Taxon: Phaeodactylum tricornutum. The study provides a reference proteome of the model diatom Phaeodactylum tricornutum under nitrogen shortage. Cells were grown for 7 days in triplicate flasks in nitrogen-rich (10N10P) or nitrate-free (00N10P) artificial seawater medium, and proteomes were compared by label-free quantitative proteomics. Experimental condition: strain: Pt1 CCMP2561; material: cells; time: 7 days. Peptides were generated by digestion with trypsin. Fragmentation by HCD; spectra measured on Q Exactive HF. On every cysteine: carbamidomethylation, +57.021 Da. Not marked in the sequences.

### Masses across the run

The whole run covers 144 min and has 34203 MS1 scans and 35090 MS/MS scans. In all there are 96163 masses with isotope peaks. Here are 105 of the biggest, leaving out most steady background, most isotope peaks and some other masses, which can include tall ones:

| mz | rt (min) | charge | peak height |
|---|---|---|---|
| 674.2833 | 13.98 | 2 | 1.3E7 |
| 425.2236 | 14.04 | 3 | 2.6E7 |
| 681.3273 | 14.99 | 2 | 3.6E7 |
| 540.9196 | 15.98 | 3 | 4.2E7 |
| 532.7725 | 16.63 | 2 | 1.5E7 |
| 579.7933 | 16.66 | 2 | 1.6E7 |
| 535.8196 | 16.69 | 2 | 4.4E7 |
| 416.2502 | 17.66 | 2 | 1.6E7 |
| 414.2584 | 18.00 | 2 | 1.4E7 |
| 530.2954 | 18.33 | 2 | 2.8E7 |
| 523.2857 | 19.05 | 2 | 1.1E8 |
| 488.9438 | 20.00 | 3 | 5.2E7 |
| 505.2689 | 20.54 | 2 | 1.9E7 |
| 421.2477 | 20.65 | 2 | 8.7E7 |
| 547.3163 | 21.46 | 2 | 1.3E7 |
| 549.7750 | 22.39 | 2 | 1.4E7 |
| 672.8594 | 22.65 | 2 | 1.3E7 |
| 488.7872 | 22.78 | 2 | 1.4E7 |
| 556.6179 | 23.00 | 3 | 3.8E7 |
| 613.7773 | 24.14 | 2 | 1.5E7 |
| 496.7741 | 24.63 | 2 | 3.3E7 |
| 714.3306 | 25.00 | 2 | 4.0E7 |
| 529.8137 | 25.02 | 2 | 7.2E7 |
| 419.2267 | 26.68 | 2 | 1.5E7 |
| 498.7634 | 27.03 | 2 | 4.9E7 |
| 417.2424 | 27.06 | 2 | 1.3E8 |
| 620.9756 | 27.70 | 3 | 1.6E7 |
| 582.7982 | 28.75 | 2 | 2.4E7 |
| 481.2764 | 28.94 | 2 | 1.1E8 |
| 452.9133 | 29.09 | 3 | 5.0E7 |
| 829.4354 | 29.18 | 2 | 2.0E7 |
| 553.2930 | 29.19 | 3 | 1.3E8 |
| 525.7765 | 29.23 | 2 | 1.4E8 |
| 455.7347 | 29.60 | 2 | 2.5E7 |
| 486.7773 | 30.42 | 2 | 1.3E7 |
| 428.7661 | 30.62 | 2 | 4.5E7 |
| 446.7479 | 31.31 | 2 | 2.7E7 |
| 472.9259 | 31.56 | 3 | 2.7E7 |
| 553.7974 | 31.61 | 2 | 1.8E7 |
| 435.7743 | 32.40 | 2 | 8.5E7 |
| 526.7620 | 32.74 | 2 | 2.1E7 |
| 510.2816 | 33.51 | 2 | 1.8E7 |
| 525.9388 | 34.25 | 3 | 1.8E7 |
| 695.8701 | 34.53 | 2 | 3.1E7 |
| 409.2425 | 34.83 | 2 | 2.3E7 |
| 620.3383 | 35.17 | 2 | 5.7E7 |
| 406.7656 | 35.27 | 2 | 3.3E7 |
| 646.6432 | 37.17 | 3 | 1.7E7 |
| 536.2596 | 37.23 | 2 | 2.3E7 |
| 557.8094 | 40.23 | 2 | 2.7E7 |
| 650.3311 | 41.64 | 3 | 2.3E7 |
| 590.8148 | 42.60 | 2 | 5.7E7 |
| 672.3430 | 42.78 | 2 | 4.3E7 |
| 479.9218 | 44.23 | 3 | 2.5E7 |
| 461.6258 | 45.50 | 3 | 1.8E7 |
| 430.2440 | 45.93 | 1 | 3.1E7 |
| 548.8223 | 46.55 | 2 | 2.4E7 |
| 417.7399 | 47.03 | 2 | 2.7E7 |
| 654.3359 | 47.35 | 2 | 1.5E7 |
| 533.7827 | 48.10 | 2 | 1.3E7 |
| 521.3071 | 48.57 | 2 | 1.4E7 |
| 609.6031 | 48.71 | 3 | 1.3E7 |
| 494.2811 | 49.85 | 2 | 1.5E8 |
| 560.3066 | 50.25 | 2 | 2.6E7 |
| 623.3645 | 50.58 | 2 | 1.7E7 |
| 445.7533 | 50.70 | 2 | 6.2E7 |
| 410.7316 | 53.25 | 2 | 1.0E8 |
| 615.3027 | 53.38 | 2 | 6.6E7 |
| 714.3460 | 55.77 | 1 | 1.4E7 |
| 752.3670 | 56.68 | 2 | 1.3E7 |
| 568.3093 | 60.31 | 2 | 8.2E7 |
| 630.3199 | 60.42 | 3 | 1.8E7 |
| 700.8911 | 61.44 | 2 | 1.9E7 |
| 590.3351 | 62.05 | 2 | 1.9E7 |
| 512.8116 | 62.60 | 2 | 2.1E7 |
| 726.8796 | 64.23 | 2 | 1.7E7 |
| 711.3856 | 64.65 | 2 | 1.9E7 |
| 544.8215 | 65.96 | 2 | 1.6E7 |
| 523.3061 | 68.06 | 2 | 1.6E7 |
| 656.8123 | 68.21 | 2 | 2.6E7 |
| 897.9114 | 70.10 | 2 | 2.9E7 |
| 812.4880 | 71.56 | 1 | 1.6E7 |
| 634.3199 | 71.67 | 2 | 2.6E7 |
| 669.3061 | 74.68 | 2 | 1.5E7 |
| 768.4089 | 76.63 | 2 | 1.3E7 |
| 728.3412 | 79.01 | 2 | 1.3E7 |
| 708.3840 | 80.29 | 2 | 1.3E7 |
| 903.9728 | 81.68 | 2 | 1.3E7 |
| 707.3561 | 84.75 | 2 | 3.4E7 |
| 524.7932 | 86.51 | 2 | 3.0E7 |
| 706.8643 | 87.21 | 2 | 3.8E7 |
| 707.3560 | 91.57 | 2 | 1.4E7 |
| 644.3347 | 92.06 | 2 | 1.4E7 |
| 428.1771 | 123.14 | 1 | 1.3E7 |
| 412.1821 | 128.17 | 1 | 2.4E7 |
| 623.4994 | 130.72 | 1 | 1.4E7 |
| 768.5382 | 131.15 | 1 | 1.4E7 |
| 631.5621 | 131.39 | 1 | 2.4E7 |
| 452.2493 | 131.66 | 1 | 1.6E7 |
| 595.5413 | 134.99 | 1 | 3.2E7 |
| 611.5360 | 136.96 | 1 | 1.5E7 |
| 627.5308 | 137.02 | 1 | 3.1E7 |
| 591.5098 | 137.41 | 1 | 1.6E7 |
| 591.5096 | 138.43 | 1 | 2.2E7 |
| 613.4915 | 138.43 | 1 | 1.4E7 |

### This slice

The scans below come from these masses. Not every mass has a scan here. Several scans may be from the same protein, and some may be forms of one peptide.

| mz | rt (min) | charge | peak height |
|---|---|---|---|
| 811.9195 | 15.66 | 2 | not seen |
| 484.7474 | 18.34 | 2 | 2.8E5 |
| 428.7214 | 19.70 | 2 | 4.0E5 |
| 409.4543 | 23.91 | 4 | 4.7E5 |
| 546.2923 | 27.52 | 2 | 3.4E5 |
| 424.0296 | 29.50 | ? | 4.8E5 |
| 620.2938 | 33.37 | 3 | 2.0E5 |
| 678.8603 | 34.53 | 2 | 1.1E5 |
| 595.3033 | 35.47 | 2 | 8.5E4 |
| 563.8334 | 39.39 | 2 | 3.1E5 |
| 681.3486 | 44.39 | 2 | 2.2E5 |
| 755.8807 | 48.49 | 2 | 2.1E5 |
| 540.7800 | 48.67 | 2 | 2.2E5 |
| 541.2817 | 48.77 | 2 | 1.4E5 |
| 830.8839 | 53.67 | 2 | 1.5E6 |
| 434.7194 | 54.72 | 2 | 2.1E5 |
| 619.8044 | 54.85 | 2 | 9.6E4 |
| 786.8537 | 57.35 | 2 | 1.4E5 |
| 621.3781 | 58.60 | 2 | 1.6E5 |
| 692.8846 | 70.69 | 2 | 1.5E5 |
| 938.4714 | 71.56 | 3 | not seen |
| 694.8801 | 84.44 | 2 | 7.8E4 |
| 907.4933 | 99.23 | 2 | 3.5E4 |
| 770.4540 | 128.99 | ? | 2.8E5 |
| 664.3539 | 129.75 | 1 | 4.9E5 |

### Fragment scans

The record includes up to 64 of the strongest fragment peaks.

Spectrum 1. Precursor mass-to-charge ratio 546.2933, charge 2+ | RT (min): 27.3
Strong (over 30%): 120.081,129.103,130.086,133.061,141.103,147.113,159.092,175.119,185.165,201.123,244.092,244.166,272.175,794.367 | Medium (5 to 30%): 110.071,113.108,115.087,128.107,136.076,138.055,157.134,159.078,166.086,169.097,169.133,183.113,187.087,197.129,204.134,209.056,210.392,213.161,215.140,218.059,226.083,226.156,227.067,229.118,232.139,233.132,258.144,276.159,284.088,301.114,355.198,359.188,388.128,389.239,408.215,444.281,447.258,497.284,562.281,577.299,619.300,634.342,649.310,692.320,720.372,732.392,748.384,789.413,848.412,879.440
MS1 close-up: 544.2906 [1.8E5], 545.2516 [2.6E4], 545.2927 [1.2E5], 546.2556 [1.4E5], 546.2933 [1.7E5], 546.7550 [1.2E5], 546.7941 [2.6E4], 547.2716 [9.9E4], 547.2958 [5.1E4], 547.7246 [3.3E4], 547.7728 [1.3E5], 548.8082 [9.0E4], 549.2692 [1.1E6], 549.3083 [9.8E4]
Matches:
#1 IVM[Oxidation]LGDSGVGK	99%
Annotation: 147.11: y(1), 204.13: y(2), 447.26: y(5), 562.28: y(6), 619.30: y(7), 732.39: y(8), 879.44: y(9), 213.16: b(2), 129.10: y(1)-H2O, 130.09: y(1)-NH3, 185.17: a(2)

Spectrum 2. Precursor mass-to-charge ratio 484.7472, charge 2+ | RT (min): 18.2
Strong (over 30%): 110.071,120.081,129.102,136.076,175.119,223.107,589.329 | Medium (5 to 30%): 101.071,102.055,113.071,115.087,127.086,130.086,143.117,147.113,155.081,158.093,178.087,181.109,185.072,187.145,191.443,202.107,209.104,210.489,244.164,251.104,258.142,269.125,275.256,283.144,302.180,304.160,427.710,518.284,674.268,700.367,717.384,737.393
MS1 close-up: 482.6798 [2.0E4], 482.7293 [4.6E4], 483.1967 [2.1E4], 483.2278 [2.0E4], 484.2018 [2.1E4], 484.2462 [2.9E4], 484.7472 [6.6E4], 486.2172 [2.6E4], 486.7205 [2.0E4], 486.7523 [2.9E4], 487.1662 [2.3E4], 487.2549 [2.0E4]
Matches:
#1 SYQALTER via the M+1 peak	98%
Annotation: 175.12: y(1), 304.16: y(2), 518.28: y(4), 589.33: y(5), 717.38: y(6), 251.10: b(2), 158.09: y(1)-NH3, 700.37: y(6)-NH3, 223.11: a(2), 101.07: immonium Q, 102.06: immonium E, 136.08: immonium Y

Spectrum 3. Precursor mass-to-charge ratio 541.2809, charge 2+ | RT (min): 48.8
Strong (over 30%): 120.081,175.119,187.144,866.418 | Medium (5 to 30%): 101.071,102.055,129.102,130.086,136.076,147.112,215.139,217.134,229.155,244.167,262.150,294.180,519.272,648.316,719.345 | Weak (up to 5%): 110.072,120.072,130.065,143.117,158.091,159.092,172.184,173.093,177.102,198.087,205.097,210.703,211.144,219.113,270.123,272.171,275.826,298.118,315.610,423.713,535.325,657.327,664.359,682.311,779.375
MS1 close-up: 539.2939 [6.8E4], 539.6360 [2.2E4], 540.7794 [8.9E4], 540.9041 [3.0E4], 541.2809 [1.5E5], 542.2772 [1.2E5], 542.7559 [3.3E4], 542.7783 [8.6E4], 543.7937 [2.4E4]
Matches:
#1 TLFAECAIR via the M+1 peak	99%
Annotation: 175.12: y(1), 519.27: y(4), 648.32: y(5), 719.35: y(6), 866.42: y(7), 215.14: b(2), 158.09: y(1)-NH3, 187.14: a(2), 219.11: internal FA, 102.06: immonium E, 120.08: immonium F

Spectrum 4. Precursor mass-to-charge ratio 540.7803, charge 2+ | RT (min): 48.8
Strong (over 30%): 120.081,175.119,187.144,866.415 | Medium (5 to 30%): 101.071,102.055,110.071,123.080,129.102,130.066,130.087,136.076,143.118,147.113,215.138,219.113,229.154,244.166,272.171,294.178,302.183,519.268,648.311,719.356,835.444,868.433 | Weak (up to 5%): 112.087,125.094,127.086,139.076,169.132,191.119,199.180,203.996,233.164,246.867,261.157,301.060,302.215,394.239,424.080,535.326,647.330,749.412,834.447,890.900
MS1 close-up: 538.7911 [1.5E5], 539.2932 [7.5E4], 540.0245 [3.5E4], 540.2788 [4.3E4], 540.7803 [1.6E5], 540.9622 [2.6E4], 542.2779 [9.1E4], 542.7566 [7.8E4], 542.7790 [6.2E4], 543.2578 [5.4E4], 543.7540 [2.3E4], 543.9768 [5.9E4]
Matches:
#1 TLFAECAIR	99%
Annotation: 175.12: y(1), 519.27: y(4), 648.31: y(5), 866.42: y(7), 215.14: b(2), 187.14: a(2), 191.12: internal FA-CO, 219.11: internal FA, 233.16: internal LF-CO, 261.16: internal LF, 102.06: immonium E, 112.09: immonium R-NH3, 120.08: immonium F

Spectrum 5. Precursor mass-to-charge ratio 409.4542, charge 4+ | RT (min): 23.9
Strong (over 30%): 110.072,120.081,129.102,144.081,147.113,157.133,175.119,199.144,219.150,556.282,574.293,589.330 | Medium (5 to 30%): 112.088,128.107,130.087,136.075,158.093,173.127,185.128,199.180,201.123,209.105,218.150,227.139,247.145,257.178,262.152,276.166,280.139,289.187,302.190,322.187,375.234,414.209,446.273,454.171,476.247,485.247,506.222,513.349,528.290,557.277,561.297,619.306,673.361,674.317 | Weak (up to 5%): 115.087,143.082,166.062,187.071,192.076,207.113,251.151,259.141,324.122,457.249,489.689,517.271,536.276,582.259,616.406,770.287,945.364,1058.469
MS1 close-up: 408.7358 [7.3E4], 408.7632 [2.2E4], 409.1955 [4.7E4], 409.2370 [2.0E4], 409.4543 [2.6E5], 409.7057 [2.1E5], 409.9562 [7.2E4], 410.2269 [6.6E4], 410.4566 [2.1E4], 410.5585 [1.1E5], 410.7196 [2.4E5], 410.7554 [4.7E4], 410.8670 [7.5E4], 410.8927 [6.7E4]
Matches:
#1 ALLAAHLDECHDAAK	90%
Annotation: 147.11: y(1), 218.15: y(2), 289.19: y(3), 945.36: y(8), 1058.47: y(9), 185.13: b(2), 129.10: y(1)-H2O, 130.09: y(1)-NH3, 201.12: y(2)-NH3, 157.13: a(2), 110.07: immonium H

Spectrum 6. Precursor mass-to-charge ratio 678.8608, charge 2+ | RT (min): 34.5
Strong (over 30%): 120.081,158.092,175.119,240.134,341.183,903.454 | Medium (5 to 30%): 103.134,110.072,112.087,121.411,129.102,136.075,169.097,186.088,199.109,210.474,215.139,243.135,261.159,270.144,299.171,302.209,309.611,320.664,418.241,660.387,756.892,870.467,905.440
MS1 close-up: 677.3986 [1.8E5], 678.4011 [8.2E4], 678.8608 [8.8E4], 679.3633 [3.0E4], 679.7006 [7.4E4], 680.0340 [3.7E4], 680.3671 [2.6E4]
Matches:
#1 TPAALPTGSSALDR	90%
Annotation: 175.12: y(1), 903.45: y(9), 199.11: b(2), 270.14: b(3), 341.18: b(4), 158.09: y(1)-NH3, 169.10: internal PA, 240.13: internal PAA, 112.09: immonium R-NH3

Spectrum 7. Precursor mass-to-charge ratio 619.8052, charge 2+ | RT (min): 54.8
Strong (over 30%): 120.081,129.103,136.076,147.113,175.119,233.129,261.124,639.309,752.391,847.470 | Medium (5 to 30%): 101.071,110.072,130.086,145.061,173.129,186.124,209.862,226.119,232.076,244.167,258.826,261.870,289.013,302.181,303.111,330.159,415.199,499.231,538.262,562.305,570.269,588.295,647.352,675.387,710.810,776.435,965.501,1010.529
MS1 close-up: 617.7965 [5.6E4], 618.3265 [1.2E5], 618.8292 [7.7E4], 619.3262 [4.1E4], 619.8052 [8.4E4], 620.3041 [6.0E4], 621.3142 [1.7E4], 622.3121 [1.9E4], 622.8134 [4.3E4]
Matches:
#1 SGENVLTSFER	99%
Annotation: 175.12: y(1), 538.26: y(4), 639.31: y(5), 752.39: y(6), 965.50: y(8), 145.06: b(2), 120.08: immonium F

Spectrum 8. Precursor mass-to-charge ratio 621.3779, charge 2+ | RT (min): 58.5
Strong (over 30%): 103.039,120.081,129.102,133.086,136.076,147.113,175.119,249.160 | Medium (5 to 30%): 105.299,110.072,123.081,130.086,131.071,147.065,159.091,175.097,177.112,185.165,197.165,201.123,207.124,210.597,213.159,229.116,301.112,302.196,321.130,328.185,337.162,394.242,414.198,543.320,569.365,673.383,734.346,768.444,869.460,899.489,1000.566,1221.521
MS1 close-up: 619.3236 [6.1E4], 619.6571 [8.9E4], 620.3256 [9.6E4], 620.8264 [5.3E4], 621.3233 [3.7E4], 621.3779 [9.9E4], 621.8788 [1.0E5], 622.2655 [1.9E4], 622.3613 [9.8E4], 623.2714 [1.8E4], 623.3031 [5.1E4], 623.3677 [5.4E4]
Matches:
#1 KLDVIANDILK	90%
Annotation: 147.11: y(1), 673.38: y(6), 1000.57: y(9), 569.37: b(5), 129.10: y(1)-H2O, 130.09: y(1)-NH3

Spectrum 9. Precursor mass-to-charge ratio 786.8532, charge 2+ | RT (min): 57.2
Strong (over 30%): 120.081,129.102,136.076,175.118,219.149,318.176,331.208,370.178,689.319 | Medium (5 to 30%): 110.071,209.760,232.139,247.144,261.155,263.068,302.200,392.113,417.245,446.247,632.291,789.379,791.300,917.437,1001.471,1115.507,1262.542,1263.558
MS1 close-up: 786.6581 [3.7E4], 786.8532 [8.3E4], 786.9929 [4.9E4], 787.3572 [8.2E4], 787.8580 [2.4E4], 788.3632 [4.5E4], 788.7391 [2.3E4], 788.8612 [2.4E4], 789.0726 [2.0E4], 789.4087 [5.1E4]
Matches:
#1 VFFDM[Oxidation]EVGGEDVGR	99%
Annotation: 175.12: y(1), 232.14: y(2), 331.21: y(3), 632.29: y(6), 689.32: y(7), 917.44: y(9), 247.14: b(2), 219.15: a(2), 263.07: internal DM[Oxidation], 392.11: internal DM[Oxidation]E, 120.08: immonium F

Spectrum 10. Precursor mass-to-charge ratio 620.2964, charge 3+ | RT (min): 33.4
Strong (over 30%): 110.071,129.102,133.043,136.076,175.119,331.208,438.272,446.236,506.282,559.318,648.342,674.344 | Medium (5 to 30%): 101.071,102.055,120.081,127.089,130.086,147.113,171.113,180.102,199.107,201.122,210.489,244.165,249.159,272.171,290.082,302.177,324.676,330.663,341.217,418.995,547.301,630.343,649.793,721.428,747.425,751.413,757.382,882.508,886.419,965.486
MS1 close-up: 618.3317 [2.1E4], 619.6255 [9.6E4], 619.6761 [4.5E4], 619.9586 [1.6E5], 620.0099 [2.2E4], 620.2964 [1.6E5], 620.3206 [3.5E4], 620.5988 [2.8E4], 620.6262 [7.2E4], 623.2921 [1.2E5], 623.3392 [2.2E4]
Matches:
#1 TPLHQAVCEM[Oxidation]DLDGVR via the M+2 peak	99%
Annotation: 175.12: y(1), 331.21: y(3), 446.24: y(4), 559.32: y(5), 674.34: y(6), 199.11: b(2), 648.34: b(6), 324.68: b(6) 2+, 757.38: y(7)-CH4SO, 886.42: y(8)-CH4SO, 171.11: a(2), 290.08: internal CE, 547.30: internal PLHQA, 101.07: immonium Q, 102.06: immonium E, 110.07: immonium H, 133.04: immonium C(cam)

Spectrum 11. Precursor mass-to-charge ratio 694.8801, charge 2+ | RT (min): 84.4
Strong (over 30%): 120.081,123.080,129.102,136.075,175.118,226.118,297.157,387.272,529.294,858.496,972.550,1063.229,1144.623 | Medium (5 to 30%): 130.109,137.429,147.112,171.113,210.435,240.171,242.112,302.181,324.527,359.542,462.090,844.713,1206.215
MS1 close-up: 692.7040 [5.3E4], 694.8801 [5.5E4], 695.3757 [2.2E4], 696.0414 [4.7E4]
Matches:
#1 FPTANSVVADIVR	90%
Annotation: 175.12: y(1), 387.27: y(3), 858.50: y(8), 972.55: y(9), 1144.62: y(11), 120.08: immonium F

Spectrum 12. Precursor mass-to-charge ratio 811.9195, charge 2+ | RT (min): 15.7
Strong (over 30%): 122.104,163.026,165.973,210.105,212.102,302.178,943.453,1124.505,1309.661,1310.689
Matches:
#1 NPTPAVVPTHASSTSR via the M+1 peak	50%
Annotation: 943.45: y(9), 1309.66: y(13), 212.10: b(2)

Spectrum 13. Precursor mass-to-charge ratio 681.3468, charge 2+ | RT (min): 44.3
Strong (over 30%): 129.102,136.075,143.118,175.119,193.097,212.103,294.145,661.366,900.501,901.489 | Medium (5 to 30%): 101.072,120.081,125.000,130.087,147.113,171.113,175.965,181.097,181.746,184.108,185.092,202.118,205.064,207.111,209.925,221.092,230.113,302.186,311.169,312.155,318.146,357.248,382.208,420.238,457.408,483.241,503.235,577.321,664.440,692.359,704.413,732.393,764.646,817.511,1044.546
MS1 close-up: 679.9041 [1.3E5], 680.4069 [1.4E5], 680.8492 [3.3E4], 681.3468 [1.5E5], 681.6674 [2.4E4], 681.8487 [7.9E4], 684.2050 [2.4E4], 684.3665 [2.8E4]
Matches:
#1 AVM[Oxidation]GSPAAPEFIR	99%
Annotation: 175.12: y(1), 661.37: y(5), 900.50: y(8), 1044.55: y(10), 171.11: b(2), 318.15: b(3), 311.17: b(4)-CH4SO, 143.12: a(2), 120.08: immonium F

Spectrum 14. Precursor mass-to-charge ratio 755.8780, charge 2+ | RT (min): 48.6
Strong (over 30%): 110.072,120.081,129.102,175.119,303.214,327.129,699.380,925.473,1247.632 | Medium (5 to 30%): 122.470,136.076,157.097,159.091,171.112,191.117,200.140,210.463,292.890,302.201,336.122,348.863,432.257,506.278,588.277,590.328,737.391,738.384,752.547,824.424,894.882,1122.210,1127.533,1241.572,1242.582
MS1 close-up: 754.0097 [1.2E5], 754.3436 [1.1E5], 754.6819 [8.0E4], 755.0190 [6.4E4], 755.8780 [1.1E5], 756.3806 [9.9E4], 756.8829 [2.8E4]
Matches:
#1 LGVNSDTSFSAGSLR	99%
Annotation: 175.12: y(1), 432.26: y(4), 590.33: y(6), 737.39: y(7), 824.42: y(8), 925.47: y(9), 1127.53: y(11), 1241.57: y(12), 171.11: b(2), 120.08: immonium F, 1242.58: y(12) iso1

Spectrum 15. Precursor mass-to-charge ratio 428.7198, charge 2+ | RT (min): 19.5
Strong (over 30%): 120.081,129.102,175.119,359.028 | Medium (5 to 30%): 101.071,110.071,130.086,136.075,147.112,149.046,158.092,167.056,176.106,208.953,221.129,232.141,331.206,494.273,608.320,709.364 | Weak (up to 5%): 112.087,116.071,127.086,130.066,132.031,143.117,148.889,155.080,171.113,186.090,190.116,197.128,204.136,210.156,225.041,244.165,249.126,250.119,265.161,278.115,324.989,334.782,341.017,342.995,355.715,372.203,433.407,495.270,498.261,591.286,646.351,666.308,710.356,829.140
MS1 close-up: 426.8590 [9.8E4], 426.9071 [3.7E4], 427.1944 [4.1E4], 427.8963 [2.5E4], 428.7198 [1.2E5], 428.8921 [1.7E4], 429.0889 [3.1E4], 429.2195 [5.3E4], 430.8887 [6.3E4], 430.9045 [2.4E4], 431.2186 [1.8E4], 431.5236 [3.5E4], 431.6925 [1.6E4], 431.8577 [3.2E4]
Matches:
#1 FTNYVGR	99%
Annotation: 175.12: y(1), 232.14: y(2), 331.21: y(3), 494.27: y(4), 608.32: y(5), 709.36: y(6), 249.13: b(2), 158.09: y(1)-NH3, 591.29: y(5)-NH3, 221.13: a(2), 250.12: internal NY-CO, 278.12: internal NY, 112.09: immonium R-NH3, 120.08: immonium F, 136.08: immonium Y

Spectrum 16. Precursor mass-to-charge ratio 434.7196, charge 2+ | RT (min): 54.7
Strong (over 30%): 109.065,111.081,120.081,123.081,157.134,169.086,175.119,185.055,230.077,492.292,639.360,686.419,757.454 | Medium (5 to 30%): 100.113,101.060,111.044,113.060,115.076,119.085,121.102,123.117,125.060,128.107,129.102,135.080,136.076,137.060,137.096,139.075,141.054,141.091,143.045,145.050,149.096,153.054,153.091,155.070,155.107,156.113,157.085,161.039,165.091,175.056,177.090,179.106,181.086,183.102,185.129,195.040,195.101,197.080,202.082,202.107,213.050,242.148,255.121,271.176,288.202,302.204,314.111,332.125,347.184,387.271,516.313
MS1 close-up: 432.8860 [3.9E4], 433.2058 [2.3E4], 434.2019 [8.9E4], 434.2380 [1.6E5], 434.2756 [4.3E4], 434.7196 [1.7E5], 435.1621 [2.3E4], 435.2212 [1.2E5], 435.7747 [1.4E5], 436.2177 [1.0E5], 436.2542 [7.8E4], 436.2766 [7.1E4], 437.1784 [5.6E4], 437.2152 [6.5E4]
Matches:
#1 DNFGFIR	40%
Annotation: 175.12: y(1), 288.20: y(2), 492.29: y(4), 639.36: y(5), 230.08: b(2), 271.18: y(2)-NH3, 213.05: b(2)-NH3, 202.08: a(2), 120.08: immonium F

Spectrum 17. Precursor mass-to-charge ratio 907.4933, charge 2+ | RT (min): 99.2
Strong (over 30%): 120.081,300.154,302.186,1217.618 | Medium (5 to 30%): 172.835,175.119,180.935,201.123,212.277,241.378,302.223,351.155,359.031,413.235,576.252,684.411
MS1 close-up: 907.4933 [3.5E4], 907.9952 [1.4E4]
Matches:
#1 AIDILAPNILVNNYDR	90%
Annotation: 175.12: y(1), 1217.62: y(10), 300.15: b(3), 413.24: b(4)

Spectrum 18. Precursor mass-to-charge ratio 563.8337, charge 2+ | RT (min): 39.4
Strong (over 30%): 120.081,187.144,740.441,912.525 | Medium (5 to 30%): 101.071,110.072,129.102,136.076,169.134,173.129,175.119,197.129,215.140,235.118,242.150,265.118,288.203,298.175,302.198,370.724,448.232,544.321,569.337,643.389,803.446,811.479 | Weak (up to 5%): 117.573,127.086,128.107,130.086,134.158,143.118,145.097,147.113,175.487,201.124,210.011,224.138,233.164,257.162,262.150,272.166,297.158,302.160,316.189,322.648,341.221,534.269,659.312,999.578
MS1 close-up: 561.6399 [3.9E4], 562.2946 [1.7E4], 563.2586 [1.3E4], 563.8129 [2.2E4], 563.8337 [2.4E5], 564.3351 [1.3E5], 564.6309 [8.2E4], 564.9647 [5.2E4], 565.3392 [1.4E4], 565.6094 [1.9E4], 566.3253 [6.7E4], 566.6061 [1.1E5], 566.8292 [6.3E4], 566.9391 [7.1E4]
Matches:
#1 TLTAPVGVNVR	99%
Annotation: 175.12: y(1), 544.32: y(5), 643.39: y(6), 740.44: y(7), 370.72: y(7) 2+, 811.48: y(8), 912.53: y(9), 215.14: b(2), 316.19: b(3), 257.16: y(2)-NH3, 197.13: b(2)-H2O, 298.18: b(3)-H2O, 187.14: a(2)

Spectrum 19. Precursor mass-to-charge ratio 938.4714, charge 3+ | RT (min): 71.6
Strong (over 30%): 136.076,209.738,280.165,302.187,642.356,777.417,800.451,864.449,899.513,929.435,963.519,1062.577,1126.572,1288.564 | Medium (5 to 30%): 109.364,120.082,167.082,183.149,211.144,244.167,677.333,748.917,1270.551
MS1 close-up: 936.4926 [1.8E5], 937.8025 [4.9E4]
Matches:
#1 RLTGVDGDDANSSPLSVYVSPVM[Oxidation]VSTK via the M+3 peak	90%
Annotation: 777.42: y(7), 864.45: y(8), 963.52: y(9), 1126.57: y(10), 642.36: b(6), 929.44: b(9), 1288.56: b(13), 800.45: y(8)-CH4SO, 899.51: y(9)-CH4SO, 1062.58: y(10)-CH4SO, 1270.55: b(13)-H2O, 183.15: internal PL-CO, 211.14: internal PL, 136.08: immonium Y

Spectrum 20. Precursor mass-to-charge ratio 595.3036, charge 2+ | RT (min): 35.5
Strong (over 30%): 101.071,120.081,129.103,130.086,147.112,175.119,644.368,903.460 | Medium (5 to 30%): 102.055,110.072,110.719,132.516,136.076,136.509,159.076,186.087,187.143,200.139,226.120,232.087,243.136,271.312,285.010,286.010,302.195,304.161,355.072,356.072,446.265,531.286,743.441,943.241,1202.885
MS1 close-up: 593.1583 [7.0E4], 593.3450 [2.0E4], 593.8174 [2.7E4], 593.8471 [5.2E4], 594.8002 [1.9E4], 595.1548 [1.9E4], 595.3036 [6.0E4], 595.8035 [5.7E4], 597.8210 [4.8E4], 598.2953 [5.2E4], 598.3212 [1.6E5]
Matches:
#1 TGQCVLENIR	99%
Annotation: 175.12: y(1), 531.29: y(4), 644.37: y(5), 743.44: y(6), 903.46: y(7), 159.08: b(2), 101.07: immonium Q, 102.06: immonium E

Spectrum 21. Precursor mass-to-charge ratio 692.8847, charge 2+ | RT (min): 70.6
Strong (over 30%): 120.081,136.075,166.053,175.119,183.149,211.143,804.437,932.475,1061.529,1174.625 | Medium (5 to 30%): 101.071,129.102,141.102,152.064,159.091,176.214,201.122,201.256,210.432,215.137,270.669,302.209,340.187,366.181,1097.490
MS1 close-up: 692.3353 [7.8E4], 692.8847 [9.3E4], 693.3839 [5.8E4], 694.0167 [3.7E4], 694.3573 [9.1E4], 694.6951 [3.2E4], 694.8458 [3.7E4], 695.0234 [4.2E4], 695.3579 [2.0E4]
Matches:
#1 LPLEQGVICSLR	90%
Annotation: 175.12: y(1), 804.44: y(7), 1061.53: y(9), 1174.63: y(10), 211.14: b(2), 183.15: a(2), 201.12: internal SL, 340.19: internal PLE, 101.07: immonium Q

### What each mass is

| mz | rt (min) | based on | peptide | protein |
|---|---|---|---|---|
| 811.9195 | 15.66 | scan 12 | NPTPAVVPTHASSTSR via the M+1 peak (uncertain) | CSD domain-containing protein (B7FZZ4), if the peptide is right |
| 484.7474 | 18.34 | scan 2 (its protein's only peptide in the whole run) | SYQALTER via the M+1 peak | Prokaryotic-type class I peptide chain release factors domain-containing protein (A0A8J9S5R7) (rests on one peptide) |
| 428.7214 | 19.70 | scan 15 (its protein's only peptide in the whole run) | FTNYVGR | J domain-containing protein (A0A8J9TJS1) (rests on one peptide) |
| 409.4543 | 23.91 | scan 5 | ALLAAHLDECHDAAK | Homoserine dehydrogenase (A0A8J9X791) |
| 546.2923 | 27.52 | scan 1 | IVM[Oxidation]LGDSGVGK | Uncharacterized protein (A0A8J9X5V5) |
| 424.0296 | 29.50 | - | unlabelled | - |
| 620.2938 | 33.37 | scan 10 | TPLHQAVCEM[Oxidation]DLDGVR via the M+2 peak | histone deacetylase (B7FXN5) |
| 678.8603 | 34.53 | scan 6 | TPAALPTGSSALDR | histone deacetylase (B7FXN5) |
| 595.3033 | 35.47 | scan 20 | TGQCVLENIR | CSD domain-containing protein (B7FZZ4) |
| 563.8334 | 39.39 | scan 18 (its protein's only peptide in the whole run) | TLTAPVGVNVR | 2Fe-2S ferredoxin-type domain-containing protein (B7G4M9) (rests on one peptide) |
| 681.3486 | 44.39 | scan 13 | AVM[Oxidation]GSPAAPEFIR | indole-3-glycerol-phosphate synthase (A0A8J9T501) |
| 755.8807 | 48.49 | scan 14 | LGVNSDTSFSAGSLR | histone deacetylase (B7FXN5) |
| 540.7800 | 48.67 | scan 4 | TLFAECAIR | histone deacetylase (B7FXN5) |
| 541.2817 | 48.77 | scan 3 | TLFAECAIR via the M+1 peak | histone deacetylase (B7FXN5) |
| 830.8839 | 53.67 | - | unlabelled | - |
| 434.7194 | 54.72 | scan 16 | DNFGFIR (only a guess) | CSD domain-containing protein (B7FZZ4), if the peptide is right |
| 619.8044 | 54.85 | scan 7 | SGENVLTSFER | Uncharacterized protein (A0A8J9X5V5) |
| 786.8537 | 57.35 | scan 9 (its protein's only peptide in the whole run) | VFFDM[Oxidation]EVGGEDVGR | Peptidyl-prolyl cis-trans isomerase (B7FX39) (rests on one peptide) |
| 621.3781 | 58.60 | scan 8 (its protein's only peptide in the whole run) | KLDVIANDILK | FBPC3 (rests on one peptide) |
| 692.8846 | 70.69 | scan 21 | LPLEQGVICSLR | CSD domain-containing protein (B7FZZ4) |
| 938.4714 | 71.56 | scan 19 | RLTGVDGDDANSSPLSVYVSPVM[Oxidation]VSTK via the M+3 peak | Homoserine dehydrogenase (A0A8J9X791) |
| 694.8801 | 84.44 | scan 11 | FPTANSVVADIVR | Homoserine dehydrogenase (A0A8J9X791) |
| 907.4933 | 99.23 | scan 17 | AIDILAPNILVNNYDR | indole-3-glycerol-phosphate synthase (A0A8J9T501) |
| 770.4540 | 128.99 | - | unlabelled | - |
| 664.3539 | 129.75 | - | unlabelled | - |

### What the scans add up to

- Scans 1 and 7: 2 peptides of Uncharacterized protein (PTTT1_LOCUS43158, A0A8J9X5V5). These scans cover residues 17-27 and 165-175 of its 229 residues.
- Scans 3, 4, 6, 10 and 14: 4 peptides of histone deacetylase (PHATRDRAFT_45431, B7FXN5). These scans cover residues 462-477, 806-820 and 1120-1142 of its 1158 residues.
- Scans 5, 11 and 19: 3 peptides of Homoserine dehydrogenase (PTTT1_LOCUS41550, A0A8J9X791). These scans cover residues 111-125, 258-284 and 317-329 of its 437 residues.
- Scans 13 and 17: 2 peptides of indole-3-glycerol-phosphate synthase (PTTT1_LOCUS3178, A0A8J9T501). These scans cover residues 275-290 and 344-356 of its 402 residues.
- Scans 20 and 21: 2 peptides of CSD domain-containing protein (PHATRDRAFT_46078, B7FZZ4). These scans cover residues 111-122 and 895-904 of its 1240 residues. Scans 12 and 16 may belong here too.